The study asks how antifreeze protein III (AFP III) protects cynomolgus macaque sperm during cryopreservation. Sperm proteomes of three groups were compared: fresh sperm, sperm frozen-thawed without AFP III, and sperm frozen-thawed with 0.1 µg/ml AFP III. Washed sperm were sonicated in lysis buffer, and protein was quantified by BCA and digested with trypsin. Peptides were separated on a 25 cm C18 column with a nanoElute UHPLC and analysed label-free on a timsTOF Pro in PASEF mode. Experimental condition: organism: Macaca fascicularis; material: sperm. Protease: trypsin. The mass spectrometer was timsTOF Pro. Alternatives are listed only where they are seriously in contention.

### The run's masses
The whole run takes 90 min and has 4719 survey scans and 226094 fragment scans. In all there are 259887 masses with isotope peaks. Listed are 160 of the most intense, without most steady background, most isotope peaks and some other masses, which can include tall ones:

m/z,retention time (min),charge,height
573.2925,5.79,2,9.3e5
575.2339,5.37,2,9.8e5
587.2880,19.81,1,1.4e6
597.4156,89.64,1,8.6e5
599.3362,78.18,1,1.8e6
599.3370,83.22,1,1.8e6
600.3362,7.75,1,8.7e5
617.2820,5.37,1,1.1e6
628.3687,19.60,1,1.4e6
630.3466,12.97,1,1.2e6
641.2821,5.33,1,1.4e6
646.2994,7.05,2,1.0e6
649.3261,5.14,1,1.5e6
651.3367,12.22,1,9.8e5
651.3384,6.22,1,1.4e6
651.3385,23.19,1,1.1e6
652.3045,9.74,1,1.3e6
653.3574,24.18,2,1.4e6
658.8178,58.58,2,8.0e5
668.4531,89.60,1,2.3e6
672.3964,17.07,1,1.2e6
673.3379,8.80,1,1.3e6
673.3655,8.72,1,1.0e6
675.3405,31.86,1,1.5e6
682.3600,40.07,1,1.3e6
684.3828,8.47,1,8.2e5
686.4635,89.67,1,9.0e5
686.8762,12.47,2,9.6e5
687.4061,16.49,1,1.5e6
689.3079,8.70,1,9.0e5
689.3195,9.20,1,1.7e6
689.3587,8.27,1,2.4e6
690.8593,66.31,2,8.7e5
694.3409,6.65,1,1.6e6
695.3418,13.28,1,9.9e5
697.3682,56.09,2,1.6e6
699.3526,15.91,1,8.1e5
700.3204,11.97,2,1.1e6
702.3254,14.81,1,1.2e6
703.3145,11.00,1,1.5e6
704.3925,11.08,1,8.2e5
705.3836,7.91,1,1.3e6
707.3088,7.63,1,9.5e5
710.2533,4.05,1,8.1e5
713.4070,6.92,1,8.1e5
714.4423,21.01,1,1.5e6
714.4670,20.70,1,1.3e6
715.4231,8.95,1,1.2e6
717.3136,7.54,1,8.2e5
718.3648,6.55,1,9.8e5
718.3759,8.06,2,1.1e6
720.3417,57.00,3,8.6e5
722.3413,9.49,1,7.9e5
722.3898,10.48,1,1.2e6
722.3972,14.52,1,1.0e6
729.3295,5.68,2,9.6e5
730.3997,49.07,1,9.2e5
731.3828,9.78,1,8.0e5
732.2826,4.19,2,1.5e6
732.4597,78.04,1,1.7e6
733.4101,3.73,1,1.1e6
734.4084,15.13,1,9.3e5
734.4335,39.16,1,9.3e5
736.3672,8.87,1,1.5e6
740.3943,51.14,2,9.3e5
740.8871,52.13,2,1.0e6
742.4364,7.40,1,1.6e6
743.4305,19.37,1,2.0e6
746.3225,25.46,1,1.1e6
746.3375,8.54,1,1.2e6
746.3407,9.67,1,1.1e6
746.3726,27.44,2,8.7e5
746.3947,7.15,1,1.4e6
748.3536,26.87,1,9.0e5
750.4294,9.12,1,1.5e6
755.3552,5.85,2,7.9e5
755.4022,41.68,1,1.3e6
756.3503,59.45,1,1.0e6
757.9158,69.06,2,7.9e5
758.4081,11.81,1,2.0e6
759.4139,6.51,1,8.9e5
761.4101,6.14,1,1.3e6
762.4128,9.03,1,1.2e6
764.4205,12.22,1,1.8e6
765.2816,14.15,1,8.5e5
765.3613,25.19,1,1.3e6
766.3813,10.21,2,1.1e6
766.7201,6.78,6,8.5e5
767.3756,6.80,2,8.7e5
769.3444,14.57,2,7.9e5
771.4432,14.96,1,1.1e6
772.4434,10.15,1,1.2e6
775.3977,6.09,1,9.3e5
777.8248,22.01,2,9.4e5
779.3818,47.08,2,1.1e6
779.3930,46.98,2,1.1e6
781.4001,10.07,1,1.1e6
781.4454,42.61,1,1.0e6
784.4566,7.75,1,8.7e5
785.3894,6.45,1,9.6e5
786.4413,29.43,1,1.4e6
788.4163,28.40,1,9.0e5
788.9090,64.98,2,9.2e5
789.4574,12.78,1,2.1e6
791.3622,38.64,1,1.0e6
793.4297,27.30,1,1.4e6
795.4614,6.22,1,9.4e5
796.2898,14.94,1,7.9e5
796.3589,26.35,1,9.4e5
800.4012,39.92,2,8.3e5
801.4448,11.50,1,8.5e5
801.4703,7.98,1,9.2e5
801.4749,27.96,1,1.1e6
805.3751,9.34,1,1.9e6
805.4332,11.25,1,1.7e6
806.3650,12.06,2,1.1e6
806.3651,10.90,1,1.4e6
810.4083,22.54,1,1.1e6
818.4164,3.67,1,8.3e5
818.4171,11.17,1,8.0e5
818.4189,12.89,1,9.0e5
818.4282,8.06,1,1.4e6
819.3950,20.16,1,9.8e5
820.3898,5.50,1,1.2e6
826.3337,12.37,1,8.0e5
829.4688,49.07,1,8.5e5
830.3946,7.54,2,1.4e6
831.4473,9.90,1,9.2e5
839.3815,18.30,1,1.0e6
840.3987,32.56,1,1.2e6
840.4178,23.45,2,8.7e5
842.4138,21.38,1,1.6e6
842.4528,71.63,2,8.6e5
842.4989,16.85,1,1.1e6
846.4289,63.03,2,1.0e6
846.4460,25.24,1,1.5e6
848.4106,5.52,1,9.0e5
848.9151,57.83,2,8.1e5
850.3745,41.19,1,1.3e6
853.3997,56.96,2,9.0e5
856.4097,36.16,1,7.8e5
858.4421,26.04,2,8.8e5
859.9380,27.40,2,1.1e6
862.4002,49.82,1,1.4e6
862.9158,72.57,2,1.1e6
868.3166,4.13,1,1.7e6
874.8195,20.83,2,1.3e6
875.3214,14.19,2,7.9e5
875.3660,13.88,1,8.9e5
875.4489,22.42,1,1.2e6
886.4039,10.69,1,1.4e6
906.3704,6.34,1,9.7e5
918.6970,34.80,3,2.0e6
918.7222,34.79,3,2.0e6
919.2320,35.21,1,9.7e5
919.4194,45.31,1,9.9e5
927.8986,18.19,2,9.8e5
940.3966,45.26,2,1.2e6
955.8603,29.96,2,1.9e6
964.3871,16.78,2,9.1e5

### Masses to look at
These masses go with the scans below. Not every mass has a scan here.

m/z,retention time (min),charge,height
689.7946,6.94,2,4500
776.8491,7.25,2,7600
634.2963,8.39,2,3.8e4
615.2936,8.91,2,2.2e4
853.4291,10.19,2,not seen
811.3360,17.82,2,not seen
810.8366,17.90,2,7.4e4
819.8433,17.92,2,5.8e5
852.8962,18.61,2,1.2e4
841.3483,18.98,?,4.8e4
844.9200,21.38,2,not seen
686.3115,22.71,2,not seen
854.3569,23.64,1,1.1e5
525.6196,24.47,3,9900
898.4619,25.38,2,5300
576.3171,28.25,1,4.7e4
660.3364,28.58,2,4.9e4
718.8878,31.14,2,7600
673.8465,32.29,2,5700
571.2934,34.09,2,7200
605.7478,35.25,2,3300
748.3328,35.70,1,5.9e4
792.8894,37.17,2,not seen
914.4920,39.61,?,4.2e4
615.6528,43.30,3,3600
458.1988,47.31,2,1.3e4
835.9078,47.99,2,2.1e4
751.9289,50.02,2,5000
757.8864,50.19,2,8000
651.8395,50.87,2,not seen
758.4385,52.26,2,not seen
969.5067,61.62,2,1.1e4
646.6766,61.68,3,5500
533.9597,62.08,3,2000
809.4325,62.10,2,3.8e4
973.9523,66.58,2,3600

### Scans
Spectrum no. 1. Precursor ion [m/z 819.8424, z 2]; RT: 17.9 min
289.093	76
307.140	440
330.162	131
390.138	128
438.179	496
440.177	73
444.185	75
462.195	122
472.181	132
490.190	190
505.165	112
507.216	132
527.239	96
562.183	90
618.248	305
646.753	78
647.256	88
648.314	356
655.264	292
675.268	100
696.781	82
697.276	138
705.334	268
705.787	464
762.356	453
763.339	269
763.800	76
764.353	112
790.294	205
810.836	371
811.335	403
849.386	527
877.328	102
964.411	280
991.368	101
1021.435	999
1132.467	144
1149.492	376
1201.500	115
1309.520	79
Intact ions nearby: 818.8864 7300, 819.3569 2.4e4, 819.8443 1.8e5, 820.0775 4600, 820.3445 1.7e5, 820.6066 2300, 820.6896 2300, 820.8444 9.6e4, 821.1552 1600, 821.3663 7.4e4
Interpreted peaks: 289.093 [internal-C[+57.0215]Q], 307.140 [y2], 330.162 [b3], 390.138 [internal-TC[+57.0215]Q], 438.179 [y3], 462.195 [a4], 472.181 [b4-H2O], 490.190 [b4], 505.165 [internal-DTC[+57.0215]Q], 618.248 [b5], 646.753 [y12-NH3++], 647.256 [y12-NH3++ M+1], 648.314 [y5], 655.264 [y12++], 675.268 [b6], 696.781 [y13-H2O++], 697.276 [y13-NH3++], 705.334 [y6], 705.787 [y13++], 762.356 [y7], 790.294 [b7], 810.836 [prec-H2O++], 811.335 [prec-NH3++], 849.386 [y8], 877.328 [b8], 964.411 [y9], 991.368 [b10], 1021.435 [y10], 1132.467 [y11-NH3], 1149.492 [y11], 1201.500 [b12], 1309.520 [y12]
Peptide candidates: {"IDTC[+57.0215]QGDSGGPLMC[+57.0215]K": 0.99}

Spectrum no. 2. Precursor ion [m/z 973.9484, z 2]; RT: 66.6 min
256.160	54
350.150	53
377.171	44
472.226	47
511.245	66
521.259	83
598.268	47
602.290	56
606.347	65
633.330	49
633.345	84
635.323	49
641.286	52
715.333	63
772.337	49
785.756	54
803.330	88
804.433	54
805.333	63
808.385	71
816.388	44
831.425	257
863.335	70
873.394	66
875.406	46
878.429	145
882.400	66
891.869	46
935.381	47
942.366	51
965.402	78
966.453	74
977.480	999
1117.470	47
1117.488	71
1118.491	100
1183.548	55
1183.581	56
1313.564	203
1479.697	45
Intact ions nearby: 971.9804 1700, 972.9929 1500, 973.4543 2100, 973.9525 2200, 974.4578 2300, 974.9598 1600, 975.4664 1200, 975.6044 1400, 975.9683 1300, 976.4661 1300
Interpreted peaks: 633.345 [b5], 803.330 [y6], 1313.564 [y11]
Peptide candidates: {"IMFQLPADQVPDWDDR isolated at M+1": 0.35}

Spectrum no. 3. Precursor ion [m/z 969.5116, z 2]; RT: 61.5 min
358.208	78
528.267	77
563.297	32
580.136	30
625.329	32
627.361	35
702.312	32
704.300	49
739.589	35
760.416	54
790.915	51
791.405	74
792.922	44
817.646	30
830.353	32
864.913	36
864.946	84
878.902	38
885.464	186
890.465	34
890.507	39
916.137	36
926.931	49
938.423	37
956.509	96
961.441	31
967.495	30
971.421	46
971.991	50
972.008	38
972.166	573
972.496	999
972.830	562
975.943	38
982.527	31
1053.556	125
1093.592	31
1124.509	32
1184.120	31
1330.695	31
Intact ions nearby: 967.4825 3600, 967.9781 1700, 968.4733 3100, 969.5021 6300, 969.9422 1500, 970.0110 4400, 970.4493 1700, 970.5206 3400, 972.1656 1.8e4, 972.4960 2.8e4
Interpreted peaks: 358.208 [b3], 625.329 [b6-H2O], 790.915 [y14++], 885.464 [b8], 956.509 [y8], 982.527 [b9], 1053.556 [y9]
Peptide candidates: {"PLFPTSLEPPSELQVQR": 0.60}

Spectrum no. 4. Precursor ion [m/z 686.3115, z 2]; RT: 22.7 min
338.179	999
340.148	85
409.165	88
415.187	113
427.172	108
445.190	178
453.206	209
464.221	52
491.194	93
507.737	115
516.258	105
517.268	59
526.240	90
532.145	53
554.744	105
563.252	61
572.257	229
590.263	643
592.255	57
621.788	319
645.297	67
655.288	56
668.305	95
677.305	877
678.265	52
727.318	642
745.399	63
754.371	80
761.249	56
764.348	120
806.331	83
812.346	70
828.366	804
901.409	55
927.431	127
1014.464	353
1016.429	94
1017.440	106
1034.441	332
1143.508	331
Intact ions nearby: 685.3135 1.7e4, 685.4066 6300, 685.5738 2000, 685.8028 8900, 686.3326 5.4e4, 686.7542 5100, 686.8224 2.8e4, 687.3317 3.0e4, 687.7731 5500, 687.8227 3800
Interpreted peaks: 338.179 [y2], 340.148 [b3-H2O], 427.172 [b4-H2O], 445.190 [b4], 453.206 [y3], 464.221 [y7++], 491.194 [internal-THHD], 507.737 [y8++], 526.240 [b5-H2O], 563.252 [y9-H2O++], 572.257 [y9++], 590.263 [y4], 621.788 [y10++], 645.297 [b6], 677.305 [prec-H2O++], 727.318 [y5], 764.348 [b7-H2O], 828.366 [y6], 901.409 [b8-H2O], 927.431 [y7], 1014.464 [y8], 1016.429 [b9-H2O], 1017.440 [b9-H2O M+1], 1034.441 [b9], 1143.508 [y9]
Peptide candidates: {"EVESVTHHDYR": 0.99}

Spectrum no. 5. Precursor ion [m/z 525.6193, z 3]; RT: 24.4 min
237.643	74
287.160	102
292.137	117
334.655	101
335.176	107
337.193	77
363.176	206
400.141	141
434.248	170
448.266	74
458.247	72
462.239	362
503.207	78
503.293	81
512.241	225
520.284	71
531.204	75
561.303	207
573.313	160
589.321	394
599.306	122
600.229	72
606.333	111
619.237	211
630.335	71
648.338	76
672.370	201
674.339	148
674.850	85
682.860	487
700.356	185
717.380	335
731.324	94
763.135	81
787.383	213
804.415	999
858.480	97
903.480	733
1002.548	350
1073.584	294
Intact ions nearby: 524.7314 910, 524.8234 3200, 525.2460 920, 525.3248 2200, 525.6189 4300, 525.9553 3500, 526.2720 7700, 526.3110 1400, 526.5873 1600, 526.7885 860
Interpreted peaks: 287.160 [b6++], 292.137 [internal-PGH], 363.176 [internal-PGHA], 462.239 [internal-PGHAV], 573.313 [b6], 589.321 [y5], 672.370 [b7], 674.339 [y13-NH3++], 682.860 [y13++], 700.356 [y6-NH3], 717.380 [y6], 787.383 [y7-NH3], 804.415 [y7], 858.480 [b9], 903.480 [y8], 1002.548 [y9], 1073.584 [b11]
Peptide candidates: {"PLPGHAVVSQSDVLR": 0.99}

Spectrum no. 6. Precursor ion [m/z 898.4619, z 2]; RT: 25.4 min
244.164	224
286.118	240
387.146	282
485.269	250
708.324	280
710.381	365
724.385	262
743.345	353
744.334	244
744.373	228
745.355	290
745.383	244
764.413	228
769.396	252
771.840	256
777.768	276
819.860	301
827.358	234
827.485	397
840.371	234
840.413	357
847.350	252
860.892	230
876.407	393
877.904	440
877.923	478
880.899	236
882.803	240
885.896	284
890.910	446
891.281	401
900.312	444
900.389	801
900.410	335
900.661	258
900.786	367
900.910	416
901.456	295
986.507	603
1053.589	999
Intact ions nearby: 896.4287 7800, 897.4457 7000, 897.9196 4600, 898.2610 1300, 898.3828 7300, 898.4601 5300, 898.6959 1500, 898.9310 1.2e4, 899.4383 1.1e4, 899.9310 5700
Interpreted peaks: 244.164 [y2], 743.345 [b6], 827.485 [y8], 840.413 [b7], 1053.589 [y10]
Peptide candidates: {"KEEEQVPEQGLVSVPK": 0.90}

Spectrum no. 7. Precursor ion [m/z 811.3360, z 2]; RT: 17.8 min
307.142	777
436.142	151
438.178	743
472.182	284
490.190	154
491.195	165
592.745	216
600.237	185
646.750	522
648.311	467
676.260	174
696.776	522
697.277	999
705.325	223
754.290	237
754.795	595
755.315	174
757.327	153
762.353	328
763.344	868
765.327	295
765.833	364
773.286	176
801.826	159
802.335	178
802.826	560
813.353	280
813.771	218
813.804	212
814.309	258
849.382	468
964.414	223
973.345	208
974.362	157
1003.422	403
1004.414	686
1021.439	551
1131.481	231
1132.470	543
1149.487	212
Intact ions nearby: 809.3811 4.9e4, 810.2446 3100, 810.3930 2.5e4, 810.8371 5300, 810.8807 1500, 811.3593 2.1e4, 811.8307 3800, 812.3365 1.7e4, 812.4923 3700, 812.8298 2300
Interpreted peaks: 307.142 [y2], 438.178 [y3], 472.182 [b4-H2O], 490.190 [b4], 646.750 [y12++], 648.311 [y5], 697.277 [y13++], 705.325 [y6], 754.795 [y14++], 762.353 [y7], 773.286 [b7], 802.335 [prec-H2O++], 802.826 [prec-NH3++], 849.382 [y8], 964.414 [y9], 974.362 [b10], 1003.422 [y10-H2O], 1004.414 [y10-NH3], 1021.439 [y10], 1132.470 [y11]
Peptide candidates: {"IDTC[+57.0215]Q[-17.0265]GDSGGPLMC[+57.0215]K": 0.40}

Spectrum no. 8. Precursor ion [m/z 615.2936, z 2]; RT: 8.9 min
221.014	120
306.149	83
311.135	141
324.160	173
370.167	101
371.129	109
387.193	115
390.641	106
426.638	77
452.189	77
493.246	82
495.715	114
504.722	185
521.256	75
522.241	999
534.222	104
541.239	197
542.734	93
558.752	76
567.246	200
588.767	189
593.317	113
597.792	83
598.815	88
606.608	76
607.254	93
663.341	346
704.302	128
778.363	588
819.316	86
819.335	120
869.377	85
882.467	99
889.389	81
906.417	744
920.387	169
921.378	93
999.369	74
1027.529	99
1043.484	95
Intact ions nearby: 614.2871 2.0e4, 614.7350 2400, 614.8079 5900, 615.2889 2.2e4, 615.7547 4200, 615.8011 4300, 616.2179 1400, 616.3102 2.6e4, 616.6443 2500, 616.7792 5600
Interpreted peaks: 306.149 [b3-H2O], 324.160 [b3], 370.167 [y3-NH3], 387.193 [y3], 522.241 [y8++], 567.246 [b5], 663.341 [y5], 778.363 [y6], 889.389 [y7-NH3], 906.417 [y7], 1043.484 [y8]
Peptide candidates: {"SVHQDYLPDR": 0.99}

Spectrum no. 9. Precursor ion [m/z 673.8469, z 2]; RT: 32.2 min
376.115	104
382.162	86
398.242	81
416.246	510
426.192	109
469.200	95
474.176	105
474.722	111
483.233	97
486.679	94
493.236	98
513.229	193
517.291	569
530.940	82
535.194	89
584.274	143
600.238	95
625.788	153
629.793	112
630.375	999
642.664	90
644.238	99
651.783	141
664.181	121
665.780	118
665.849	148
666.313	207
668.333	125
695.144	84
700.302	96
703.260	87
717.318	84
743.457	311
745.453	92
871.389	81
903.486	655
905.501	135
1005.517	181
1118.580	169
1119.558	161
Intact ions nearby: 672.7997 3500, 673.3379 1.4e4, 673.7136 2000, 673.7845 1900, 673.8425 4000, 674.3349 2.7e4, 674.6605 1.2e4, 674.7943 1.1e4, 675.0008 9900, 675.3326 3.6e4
Interpreted peaks: 416.246 [y4], 426.192 [b4-H2O], 517.291 [y5], 630.375 [y6], 717.318 [b6], 743.457 [y7], 903.486 [y8], 1118.580 [y10]
Peptide candidates: {"VENTC[+57.0215]IITPTAK": 0.99}

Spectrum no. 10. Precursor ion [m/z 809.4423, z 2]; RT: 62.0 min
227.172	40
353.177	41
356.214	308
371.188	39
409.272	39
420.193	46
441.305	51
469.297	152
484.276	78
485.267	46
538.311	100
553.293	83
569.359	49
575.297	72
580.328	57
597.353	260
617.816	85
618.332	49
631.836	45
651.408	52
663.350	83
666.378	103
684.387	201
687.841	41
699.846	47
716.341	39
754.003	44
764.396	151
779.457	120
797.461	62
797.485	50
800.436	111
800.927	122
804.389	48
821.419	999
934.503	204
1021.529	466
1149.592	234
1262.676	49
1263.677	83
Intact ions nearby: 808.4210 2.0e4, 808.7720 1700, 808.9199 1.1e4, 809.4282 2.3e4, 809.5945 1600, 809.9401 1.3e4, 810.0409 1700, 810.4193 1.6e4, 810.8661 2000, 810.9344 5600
Interpreted peaks: 227.172 [b2], 353.177 [internal-ELQ-H2O], 356.214 [b3], 371.188 [internal-ELQ], 441.305 [a4], 469.297 [b4], 569.359 [a5], 575.297 [y10++], 580.328 [b5-NH3], 597.353 [b5], 631.836 [y11++], 663.350 [y5], 666.378 [b6-H2O], 684.387 [b6], 687.841 [y12-NH3++], 764.396 [y6], 779.457 [b7-H2O], 797.461 [b7], 800.436 [prec-H2O++], 800.927 [prec-NH3++], 804.389 [y7-NH3], 821.419 [y7], 934.503 [y8], 1021.529 [y9], 1149.592 [y10], 1262.676 [y11]
Peptide candidates: {"LLELQSIGTNNFLR": 0.99}

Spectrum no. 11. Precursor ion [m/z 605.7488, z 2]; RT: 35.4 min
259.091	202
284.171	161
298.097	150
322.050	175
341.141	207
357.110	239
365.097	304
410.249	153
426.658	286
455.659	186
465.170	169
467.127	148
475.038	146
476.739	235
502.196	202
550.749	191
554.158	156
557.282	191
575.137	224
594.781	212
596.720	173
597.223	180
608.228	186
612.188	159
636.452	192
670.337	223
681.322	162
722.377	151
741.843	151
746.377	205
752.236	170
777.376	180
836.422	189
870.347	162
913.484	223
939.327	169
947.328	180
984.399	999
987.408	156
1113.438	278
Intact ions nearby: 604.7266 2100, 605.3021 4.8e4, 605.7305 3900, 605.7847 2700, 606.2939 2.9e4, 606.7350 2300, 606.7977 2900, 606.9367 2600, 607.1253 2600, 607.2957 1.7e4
Interpreted peaks: 341.141 [b3], 870.347 [y6], 984.399 [y7], 1113.438 [y8]
Peptide candidates: {"PENC[+57.0215]C[+57.0215]FLDR": 0.45}

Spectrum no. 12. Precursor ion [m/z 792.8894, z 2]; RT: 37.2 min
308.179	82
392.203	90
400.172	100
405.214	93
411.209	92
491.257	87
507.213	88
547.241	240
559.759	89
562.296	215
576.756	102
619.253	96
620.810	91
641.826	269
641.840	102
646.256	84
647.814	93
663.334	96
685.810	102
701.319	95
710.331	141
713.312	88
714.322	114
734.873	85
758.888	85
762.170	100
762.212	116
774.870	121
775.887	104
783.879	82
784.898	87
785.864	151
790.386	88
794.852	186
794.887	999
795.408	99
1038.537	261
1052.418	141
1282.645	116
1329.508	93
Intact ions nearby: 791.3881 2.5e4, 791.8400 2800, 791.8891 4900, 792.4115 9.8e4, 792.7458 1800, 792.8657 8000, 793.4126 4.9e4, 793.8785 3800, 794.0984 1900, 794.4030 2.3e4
Interpreted peaks: 400.172 [b4], 547.241 [b5], 562.296 [y5], 619.253 [b11-NH3++], 641.840 [y11++], 783.879 [prec-H2O++], 795.408 [y7-NH3], 1038.537 [y9], 1282.645 [y11]
Peptide candidates: {"SSQPFPELHC[+57.0215]AALK": 0.60}

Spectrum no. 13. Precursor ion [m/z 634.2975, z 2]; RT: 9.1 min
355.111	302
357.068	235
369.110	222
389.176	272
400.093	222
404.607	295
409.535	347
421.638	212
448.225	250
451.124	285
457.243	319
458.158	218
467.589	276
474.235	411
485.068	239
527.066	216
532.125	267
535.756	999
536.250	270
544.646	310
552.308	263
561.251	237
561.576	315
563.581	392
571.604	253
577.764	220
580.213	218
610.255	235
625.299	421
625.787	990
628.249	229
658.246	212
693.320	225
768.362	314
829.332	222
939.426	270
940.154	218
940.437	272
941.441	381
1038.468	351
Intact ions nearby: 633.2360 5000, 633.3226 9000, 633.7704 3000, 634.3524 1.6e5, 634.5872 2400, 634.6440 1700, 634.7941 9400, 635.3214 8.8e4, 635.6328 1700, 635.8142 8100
Interpreted peaks: 561.251 [b10++], 625.299 [prec-H2O++], 625.787 [prec-NH3++], 768.362 [y6], 939.426 [y8], 940.437 [b9-H2O]
Peptide candidates: {"QTVGNHASYYK": 0.35}

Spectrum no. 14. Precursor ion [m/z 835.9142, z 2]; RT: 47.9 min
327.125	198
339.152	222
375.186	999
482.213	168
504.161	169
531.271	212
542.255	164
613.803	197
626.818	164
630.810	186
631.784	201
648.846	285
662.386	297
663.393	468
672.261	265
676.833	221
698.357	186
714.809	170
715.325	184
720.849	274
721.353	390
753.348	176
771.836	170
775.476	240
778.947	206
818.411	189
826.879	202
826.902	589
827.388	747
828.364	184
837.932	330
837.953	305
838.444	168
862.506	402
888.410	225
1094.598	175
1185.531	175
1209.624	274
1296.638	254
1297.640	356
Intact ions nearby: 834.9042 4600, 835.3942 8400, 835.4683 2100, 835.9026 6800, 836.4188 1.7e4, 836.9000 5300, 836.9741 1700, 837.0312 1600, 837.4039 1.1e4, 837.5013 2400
Interpreted peaks: 375.186 [y4], 662.386 [b6], 775.476 [b7], 826.902 [prec-H2O++], 862.506 [b8], 1094.598 [b10], 1209.624 [b11], 1296.638 [b12], 1297.640 [b12 M+1]
Peptide candidates: {"AQVIHLLSTMDSPAST": 0.90}

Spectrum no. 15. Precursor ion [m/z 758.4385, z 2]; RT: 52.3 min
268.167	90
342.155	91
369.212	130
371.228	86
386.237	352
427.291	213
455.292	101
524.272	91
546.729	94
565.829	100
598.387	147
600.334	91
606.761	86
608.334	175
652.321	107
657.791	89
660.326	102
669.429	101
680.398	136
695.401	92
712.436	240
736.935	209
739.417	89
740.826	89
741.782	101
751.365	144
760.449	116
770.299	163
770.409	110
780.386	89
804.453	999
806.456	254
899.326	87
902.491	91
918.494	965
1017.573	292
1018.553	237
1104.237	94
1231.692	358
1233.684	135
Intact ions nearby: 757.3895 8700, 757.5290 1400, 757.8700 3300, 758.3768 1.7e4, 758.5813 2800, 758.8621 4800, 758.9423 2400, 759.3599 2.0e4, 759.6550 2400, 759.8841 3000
Interpreted peaks: 268.167 [b2-NH3], 369.212 [b3-NH3], 386.237 [b3], 565.829 [y10++], 598.387 [b5], 608.334 [y5], 680.398 [y12++], 695.401 [b6-NH3], 712.436 [b6], 804.453 [y7], 918.494 [y8], 1017.573 [y9], 1231.692 [y11]
Peptide candidates: {"[+43.0058]-LKTLVNPVNVTFK": 0.75, "LK[+43.0058]TLVNPVNVTFK": 0.10}

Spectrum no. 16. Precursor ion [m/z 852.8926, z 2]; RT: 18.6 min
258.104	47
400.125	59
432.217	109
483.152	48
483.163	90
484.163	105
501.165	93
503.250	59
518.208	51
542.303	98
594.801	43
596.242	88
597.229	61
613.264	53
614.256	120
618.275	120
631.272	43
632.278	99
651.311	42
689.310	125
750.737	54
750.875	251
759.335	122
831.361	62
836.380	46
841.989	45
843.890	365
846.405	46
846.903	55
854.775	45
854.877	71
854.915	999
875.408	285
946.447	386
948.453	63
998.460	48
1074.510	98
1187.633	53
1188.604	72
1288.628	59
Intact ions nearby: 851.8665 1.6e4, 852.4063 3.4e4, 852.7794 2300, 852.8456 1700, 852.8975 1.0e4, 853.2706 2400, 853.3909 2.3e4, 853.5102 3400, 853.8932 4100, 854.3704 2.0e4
Interpreted peaks: 258.104 [internal-EQ], 400.125 [b3-NH3], 432.217 [y3], 501.165 [b4-NH3], 503.250 [y4], 613.264 [b5-H2O], 614.256 [b5-NH3], 618.275 [y5], 631.272 [b5], 689.310 [y6], 759.335 [b6], 843.890 [prec-H2O++], 875.408 [y8], 946.447 [y9], 998.460 [b9-H2O], 1074.510 [y10], 1288.628 [y12]
Peptide candidates: {"QC[+57.0215]QTLQASVADAEQR": 0.99}

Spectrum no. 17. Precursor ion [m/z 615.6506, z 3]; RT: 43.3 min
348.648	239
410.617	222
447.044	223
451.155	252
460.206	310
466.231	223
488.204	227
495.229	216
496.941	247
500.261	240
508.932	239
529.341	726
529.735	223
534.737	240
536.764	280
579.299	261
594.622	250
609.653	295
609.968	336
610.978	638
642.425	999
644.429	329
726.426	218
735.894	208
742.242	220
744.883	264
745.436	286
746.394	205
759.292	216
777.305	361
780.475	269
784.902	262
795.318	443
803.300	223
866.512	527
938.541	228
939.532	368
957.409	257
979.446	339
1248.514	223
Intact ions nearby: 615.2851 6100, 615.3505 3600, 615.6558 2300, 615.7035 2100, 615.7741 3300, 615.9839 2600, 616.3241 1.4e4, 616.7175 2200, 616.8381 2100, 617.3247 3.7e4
Interpreted peaks: 529.341 [y4], 609.653 [prec-H2O+++], 642.425 [y5], 735.894 [y13-H2O++], 777.305 [b7-H2O], 795.318 [b7], 866.512 [y7], 979.446 [b9]
Peptide candidates: {"EINHGEDLASHLLQLR": 0.90}

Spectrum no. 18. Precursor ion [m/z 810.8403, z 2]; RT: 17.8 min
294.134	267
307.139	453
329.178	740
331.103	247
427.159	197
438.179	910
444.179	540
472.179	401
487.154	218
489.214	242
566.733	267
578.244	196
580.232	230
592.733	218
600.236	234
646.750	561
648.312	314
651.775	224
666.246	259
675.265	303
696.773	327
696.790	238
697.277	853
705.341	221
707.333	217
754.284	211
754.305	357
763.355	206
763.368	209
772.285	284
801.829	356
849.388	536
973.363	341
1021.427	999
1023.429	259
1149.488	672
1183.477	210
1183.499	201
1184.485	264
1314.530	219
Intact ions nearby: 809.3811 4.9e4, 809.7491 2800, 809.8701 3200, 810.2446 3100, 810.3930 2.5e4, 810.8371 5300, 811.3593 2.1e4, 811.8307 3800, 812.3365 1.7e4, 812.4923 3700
Compared with scan 1, this peptide measures about 18.00 Da lighter. The peaks in common include scan 1's y2, y3, y5, y6, y8, y10 and y11. Shifted by that mass: that scan's b4 to 472.179, b5 to 600.236, b7 to 772.285, b10 to 973.363, b12 to 1183.499.
Interpreted peaks: 307.139 [y2], 438.179 [y3], 472.179 [b4], 487.154 [internal-DT[-18.0106]C[+57.0215]Q], 566.733 [y11-NH3++], 600.236 [b5], 646.750 [y12-NH3++], 648.312 [y5], 696.790 [y13++], 705.341 [y6], 754.284 [b7-H2O], 754.305 [y14++], 772.285 [b7], 801.829 [prec-H2O++], 849.388 [y8], 973.363 [b10], 1021.427 [y10], 1149.488 [y11], 1183.499 [b12], 1314.530 [b13]
Peptide candidates: {"IDT[-18.0106]C[+57.0215]QGDSGGPLMC[+57.0215]K": 0.70, "ID[-18.0106]TC[+57.0215]QGDSGGPLMC[+57.0215]K": 0.20}

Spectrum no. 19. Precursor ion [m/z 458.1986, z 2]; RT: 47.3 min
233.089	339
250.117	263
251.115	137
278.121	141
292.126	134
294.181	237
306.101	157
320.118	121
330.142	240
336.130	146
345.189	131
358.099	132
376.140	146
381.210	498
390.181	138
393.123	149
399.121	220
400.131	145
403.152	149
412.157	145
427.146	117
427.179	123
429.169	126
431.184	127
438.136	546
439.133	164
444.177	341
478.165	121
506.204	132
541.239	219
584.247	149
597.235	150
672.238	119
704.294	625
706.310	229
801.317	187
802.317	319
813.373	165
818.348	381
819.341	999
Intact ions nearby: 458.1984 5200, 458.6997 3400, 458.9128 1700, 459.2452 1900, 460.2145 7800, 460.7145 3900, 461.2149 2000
Interpreted peaks: 294.181 [y2], 381.210 [y3], 541.239 [y4], 704.294 [y5], 801.317 [y6-NH3], 818.348 [y6]
Peptide candidates: {"PNYC[+57.0215]SFK": 0.99}

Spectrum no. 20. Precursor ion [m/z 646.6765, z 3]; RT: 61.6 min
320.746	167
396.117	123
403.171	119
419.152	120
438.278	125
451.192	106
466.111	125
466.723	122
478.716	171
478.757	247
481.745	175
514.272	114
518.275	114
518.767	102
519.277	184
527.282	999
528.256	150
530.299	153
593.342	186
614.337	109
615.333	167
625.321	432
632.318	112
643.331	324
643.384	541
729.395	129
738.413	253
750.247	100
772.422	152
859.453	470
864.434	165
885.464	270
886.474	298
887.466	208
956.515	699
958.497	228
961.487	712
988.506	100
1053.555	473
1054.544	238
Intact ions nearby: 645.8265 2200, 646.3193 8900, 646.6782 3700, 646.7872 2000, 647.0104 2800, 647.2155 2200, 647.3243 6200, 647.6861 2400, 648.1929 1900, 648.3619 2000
Interpreted peaks: 478.757 [y8++], 518.275 [y9-H2O++], 518.767 [y9-NH3++], 527.282 [y9++], 530.299 [y4], 625.321 [b6-H2O], 643.331 [b6], 643.384 [y5], 738.413 [b7-H2O], 772.422 [y6], 859.453 [y7], 864.434 [y15++], 885.464 [b8], 886.474 [b8 M+1], 956.515 [y8], 1053.555 [y9]
Peptide candidates: {"PLFPTSLEPPSELQVQR": 0.90}

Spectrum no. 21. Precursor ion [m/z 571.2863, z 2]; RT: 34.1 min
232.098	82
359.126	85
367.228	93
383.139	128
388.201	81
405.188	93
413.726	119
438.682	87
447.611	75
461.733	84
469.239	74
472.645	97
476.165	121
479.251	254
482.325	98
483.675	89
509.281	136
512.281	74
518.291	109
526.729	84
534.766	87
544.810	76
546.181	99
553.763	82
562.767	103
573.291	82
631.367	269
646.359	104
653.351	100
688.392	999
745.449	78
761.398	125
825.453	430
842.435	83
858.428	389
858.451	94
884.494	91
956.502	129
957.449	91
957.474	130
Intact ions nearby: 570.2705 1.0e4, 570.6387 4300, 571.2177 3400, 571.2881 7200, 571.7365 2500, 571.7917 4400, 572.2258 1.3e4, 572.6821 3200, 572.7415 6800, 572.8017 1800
Interpreted peaks: 518.291 [y4], 562.767 [prec-NH3++], 631.367 [y5], 688.392 [y6], 825.453 [y7], 956.502 [y8]
Peptide candidates: {"GQMHGLLTER": 0.99}

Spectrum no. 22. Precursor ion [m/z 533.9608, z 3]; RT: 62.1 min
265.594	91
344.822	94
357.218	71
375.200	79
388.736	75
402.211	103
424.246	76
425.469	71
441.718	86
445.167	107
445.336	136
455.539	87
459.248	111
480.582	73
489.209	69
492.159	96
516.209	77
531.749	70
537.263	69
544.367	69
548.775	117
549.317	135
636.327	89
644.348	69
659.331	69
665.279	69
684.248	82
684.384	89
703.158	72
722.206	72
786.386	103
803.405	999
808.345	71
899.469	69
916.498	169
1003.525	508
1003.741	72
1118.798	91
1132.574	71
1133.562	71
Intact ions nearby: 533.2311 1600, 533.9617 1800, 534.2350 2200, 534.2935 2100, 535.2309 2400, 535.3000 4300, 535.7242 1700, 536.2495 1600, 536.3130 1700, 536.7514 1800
Interpreted peaks: 375.200 [internal-NFL], 402.211 [y7++], 549.317 [y4], 684.384 [b6], 786.386 [y7-NH3], 803.405 [y7], 899.469 [y8-NH3], 916.498 [y8], 1003.525 [y9]
Peptide candidates: {"LLELQSIGT[-18.0106]NNFLR": 0.40}

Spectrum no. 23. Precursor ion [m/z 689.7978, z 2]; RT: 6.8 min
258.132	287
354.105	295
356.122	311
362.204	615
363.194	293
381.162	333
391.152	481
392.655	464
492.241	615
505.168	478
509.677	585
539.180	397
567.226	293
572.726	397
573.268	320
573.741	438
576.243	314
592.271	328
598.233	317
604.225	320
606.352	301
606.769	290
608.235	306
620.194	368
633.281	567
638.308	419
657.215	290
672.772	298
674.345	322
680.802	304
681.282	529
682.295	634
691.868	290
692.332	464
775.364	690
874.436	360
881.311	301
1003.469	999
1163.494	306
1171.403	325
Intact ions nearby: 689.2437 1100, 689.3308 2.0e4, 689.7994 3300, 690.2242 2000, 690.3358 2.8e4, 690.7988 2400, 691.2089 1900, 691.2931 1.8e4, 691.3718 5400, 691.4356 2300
Interpreted peaks: 362.204 [y3], 505.168 [b4], 573.741 [y9-NH3++], 576.243 [a5], 604.225 [b5], 608.235 [b10-NH3++], 638.308 [y5], 680.802 [prec-H2O++], 681.282 [prec-NH3++], 775.364 [y6], 874.436 [y7], 1003.469 [y8], 1163.494 [y9]
Peptide candidates: {"NTC[+57.0215]EVHFENTK": 0.99}

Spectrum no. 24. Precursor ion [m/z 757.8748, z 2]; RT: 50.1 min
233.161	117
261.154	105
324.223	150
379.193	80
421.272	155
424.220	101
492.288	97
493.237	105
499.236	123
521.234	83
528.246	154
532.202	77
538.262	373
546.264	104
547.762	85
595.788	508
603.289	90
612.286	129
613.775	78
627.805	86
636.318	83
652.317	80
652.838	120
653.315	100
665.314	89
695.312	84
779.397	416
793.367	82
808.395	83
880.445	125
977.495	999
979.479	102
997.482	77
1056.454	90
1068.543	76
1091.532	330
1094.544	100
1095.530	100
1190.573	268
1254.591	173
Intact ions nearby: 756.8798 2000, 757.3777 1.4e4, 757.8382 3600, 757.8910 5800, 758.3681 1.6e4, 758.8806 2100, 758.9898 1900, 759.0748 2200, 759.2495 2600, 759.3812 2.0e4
Interpreted peaks: 233.161 [a2], 261.154 [b2], 424.220 [b3], 492.288 [y4], 521.234 [b4-NH3], 538.262 [b4], 627.805 [y11++], 779.397 [y7], 880.445 [y8], 977.495 [y9], 1091.532 [y10], 1254.591 [y11]
Peptide candidates: {"FIYNPTTGEFLGR": 0.99}

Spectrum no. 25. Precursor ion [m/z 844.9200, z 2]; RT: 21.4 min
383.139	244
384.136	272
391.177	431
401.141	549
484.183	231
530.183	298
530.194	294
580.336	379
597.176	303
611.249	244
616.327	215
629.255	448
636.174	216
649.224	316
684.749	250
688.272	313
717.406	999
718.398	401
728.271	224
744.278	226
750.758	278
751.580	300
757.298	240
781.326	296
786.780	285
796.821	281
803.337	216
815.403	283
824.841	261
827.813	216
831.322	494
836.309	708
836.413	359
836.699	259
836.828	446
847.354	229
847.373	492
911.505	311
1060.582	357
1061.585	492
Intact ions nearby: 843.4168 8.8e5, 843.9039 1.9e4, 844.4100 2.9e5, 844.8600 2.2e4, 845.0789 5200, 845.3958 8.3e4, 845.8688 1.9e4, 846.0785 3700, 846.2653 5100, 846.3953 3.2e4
Interpreted peaks: 383.139 [b4-H2O], 401.141 [b4], 530.194 [b5], 580.336 [y11++], 611.249 [b6-H2O], 629.255 [b6], 717.406 [y7], 836.413 [prec-NH3++], 1060.582 [y10]
Peptide candidates: {"[-17.0265]-QMGTEVSQKPTTSALK": 0.90}

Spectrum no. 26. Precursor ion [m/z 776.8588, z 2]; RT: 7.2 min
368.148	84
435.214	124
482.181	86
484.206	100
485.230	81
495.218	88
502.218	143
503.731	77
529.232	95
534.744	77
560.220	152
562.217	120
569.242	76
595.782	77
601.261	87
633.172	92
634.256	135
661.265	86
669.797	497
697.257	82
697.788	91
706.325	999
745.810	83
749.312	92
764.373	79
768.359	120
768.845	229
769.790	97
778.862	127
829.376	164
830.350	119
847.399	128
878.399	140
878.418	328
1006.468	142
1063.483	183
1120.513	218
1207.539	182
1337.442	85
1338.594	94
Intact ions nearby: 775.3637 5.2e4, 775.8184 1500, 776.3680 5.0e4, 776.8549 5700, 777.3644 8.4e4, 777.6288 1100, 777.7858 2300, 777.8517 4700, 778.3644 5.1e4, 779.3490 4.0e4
Interpreted peaks: 435.214 [y4], 495.218 [y10-NH3++], 503.731 [y10++], 529.232 [b6-H2O], 669.797 [y14++], 706.325 [y7], 768.359 [prec-NH3++], 829.376 [b9-H2O], 830.350 [b9-NH3], 847.399 [b9], 878.418 [y9], 1006.468 [y10], 1063.483 [y11], 1120.513 [y12], 1207.539 [y13], 1338.594 [y14]
Peptide candidates: {"TLMSGGQTAPSSSSNK": 0.99}

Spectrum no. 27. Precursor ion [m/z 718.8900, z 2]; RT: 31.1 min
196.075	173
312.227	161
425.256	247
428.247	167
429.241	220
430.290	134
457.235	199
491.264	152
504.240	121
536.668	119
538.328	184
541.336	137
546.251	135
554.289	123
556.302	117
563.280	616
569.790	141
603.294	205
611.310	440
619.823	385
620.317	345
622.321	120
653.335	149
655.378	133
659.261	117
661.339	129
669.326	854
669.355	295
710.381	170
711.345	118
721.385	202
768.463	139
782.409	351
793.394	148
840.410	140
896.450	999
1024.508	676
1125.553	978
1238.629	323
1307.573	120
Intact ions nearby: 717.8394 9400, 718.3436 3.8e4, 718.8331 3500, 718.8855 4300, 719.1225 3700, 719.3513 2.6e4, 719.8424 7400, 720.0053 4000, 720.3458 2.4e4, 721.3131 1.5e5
Interpreted peaks: 312.227 [b3], 425.256 [y3], 457.235 [internal-ITQN], 504.240 [y8-NH3++], 541.336 [b5], 563.280 [y9++], 611.310 [y10-NH3++], 619.823 [y10++], 655.378 [b6], 669.326 [y5], 669.355 [y11++], 710.381 [prec-NH3++], 768.463 [b7], 782.409 [y6], 896.450 [y7], 1024.508 [y8], 1125.553 [y9], 1238.629 [y10]
Peptide candidates: {"VVITQNIDELHR": 0.99}

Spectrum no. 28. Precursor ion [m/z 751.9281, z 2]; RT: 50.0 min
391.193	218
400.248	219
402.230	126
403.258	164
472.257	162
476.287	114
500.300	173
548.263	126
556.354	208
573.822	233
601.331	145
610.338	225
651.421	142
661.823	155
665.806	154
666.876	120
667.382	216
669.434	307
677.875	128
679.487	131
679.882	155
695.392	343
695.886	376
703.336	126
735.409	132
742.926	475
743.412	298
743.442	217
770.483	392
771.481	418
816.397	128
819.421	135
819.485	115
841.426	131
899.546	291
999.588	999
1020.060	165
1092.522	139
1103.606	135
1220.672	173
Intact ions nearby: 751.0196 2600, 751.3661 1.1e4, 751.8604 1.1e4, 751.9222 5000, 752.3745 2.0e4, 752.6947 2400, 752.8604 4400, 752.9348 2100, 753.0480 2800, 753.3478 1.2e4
Interpreted peaks: 391.193 [internal-GLGY], 400.248 [y4], 500.300 [y9++], 556.354 [y5], 601.331 [y11-H2O++], 610.338 [y11++], 666.876 [y12++], 669.434 [y6], 695.392 [y13++], 742.926 [prec-H2O++], 743.412 [prec-NH3++], 770.483 [y7], 999.588 [y9], 1103.606 [b10]
Peptide candidates: {"IGLGYTQTLRPGVK": 0.99}

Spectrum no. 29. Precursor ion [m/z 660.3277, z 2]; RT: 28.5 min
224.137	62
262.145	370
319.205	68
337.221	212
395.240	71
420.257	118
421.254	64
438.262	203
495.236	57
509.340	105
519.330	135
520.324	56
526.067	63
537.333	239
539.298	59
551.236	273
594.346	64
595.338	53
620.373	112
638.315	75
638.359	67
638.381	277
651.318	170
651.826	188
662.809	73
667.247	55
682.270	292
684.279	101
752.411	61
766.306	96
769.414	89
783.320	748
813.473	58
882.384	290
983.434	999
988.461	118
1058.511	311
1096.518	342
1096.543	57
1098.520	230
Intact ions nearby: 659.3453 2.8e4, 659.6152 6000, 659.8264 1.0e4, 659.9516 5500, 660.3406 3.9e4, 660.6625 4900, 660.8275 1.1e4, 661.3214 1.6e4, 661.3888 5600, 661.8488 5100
Interpreted peaks: no assignments
Peptide candidates: not identified

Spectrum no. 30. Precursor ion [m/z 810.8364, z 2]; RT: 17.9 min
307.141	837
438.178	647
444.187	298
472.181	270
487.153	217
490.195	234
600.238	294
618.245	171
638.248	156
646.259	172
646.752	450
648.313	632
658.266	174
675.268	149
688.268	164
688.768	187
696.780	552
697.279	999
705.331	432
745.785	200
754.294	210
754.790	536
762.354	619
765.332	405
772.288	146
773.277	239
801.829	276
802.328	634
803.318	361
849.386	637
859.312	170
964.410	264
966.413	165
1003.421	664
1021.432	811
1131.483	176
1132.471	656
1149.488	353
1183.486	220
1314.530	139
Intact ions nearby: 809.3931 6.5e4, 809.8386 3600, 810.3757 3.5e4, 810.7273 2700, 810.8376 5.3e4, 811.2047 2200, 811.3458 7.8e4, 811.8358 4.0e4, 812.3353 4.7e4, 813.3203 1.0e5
Relative to scan 1, the neutral mass is about 18.01 Da lighter. Recurring here: that scan's y3, y5, y6, y7, y8, y9, y10 and y11. Shifted by that mass: that scan's b4 to 472.181, b5 to 600.238, b7 to 772.288, b8 to 859.312, b12 to 1183.486.
Interpreted peaks: 307.141 [y2], 438.178 [y3], 444.187 [a4], 472.181 [b4], 487.153 [internal-DT[-18.0106]C[+57.0215]Q], 600.238 [b5], 646.259 [y12-H2O++], 646.752 [y12-NH3++], 648.313 [y5], 688.268 [y13-NH3++], 688.768 [y13-NH3++ M+1], 696.780 [y13++], 705.331 [y6], 745.785 [y14-NH3++], 754.294 [y14++], 762.354 [y7], 772.288 [b7], 801.829 [prec-H2O++], 802.328 [prec-NH3++], 849.386 [y8], 859.312 [b8], 964.410 [y9], 1003.421 [y10-H2O], 1021.432 [y10], 1131.483 [y11-H2O], 1132.471 [y11-NH3], 1149.488 [y11], 1183.486 [b12], 1314.530 [b13]
Peptide candidates: {"IDT[-18.0106]C[+57.0215]QGDSGGPLMC[+57.0215]K": 0.80, "ID[-18.0106]TC[+57.0215]QGDSGGPLMC[+57.0215]K": 0.05}

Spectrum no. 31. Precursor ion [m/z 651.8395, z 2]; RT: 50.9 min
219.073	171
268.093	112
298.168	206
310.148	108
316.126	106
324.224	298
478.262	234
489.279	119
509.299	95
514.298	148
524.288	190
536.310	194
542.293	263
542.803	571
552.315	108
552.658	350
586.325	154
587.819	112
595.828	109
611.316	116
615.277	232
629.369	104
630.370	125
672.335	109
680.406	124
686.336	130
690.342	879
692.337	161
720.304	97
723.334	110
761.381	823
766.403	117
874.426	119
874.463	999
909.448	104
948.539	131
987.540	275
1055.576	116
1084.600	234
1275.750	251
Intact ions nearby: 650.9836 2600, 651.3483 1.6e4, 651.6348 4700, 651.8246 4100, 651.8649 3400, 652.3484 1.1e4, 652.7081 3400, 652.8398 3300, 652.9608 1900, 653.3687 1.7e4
Interpreted peaks: 316.126 [b3], 324.224 [internal-PLL], 478.262 [y4], 514.298 [a5], 524.288 [b5-H2O], 542.293 [b5], 542.803 [y10++], 586.325 [y11++], 672.335 [y6-H2O], 690.342 [y6], 761.381 [y7], 874.463 [y8], 987.540 [y9], 1084.600 [y10]
Peptide candidates: {"MSPLLAPDSMLK": 0.99}

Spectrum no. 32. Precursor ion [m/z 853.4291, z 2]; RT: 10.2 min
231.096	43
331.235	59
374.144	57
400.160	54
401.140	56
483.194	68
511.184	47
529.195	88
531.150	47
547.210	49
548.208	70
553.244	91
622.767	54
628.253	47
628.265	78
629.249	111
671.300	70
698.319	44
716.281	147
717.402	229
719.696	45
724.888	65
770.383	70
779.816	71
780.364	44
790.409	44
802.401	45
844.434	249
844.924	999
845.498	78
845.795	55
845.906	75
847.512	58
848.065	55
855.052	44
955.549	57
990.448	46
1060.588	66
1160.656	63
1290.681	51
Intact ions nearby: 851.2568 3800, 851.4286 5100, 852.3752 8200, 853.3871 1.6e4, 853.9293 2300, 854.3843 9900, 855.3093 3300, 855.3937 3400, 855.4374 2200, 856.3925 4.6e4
Against scan 25, this peptide measures about 17.02 Da heavier. Shared peaks include that scan's y7 and y10. Moved by the same mass: that scan's b5 to 547.210.
Interpreted peaks: 231.096 [internal-TE], 331.235 [y3], 400.160 [b4-H2O], 401.140 [b4-NH3], 529.195 [b5-H2O], 547.210 [b5], 628.265 [b6-H2O], 629.249 [b6-NH3], 716.281 [b7-NH3], 717.402 [y7], 844.434 [prec-H2O++], 844.924 [prec-NH3++], 845.498 [y8], 955.549 [y9-H2O], 1060.588 [y10]
Peptide candidates: {"QMGTEVSQKPTTSALK": 0.90}

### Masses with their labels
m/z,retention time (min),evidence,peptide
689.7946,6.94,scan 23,NTC[+57.0215]EVHFENTK
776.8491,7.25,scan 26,TLMSGGQTAPSSSSNK
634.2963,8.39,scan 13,QTVGNHASYYK (only a guess)
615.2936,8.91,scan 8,SVHQDYLPDR
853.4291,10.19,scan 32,QMGTEVSQKPTTSALK
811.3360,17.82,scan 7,IDTC[+57.0215]Q[-17.0265]GDSGGPLMC[+57.0215]K (only a guess)
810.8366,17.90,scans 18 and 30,IDT[-18.0106]C[+57.0215]QGDSGGPLMC[+57.0215]K (site uncertain)
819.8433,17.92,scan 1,IDTC[+57.0215]QGDSGGPLMC[+57.0215]K
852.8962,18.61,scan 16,QC[+57.0215]QTLQASVADAEQR
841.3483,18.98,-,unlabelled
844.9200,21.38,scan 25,[-17.0265]-QMGTEVSQKPTTSALK
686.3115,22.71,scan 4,EVESVTHHDYR
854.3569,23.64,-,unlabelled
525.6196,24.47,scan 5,PLPGHAVVSQSDVLR
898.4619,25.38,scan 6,KEEEQVPEQGLVSVPK
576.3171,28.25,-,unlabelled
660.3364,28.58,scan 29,unlabelled
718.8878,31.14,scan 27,VVITQNIDELHR
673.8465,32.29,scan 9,VENTC[+57.0215]IITPTAK
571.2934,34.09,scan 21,GQMHGLLTER
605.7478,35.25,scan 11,PENC[+57.0215]C[+57.0215]FLDR (only a guess)
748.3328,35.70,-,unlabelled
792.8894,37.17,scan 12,SSQPFPELHC[+57.0215]AALK (uncertain)
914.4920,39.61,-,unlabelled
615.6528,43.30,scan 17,EINHGEDLASHLLQLR
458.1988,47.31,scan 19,PNYC[+57.0215]SFK
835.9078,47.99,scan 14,AQVIHLLSTMDSPAST
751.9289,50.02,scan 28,IGLGYTQTLRPGVK
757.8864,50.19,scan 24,FIYNPTTGEFLGR
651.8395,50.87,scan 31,MSPLLAPDSMLK
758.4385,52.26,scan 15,[+43.0058]-LKTLVNPVNVTFK (site uncertain)
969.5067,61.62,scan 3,PLFPTSLEPPSELQVQR (uncertain)
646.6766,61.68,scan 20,PLFPTSLEPPSELQVQR
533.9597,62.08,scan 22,LLELQSIGT[-18.0106]NNFLR (only a guess)
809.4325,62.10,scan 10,LLELQSIGTNNFLR
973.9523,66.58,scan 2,IMFQLPADQVPDWDDR isolated at M+1 (only a guess)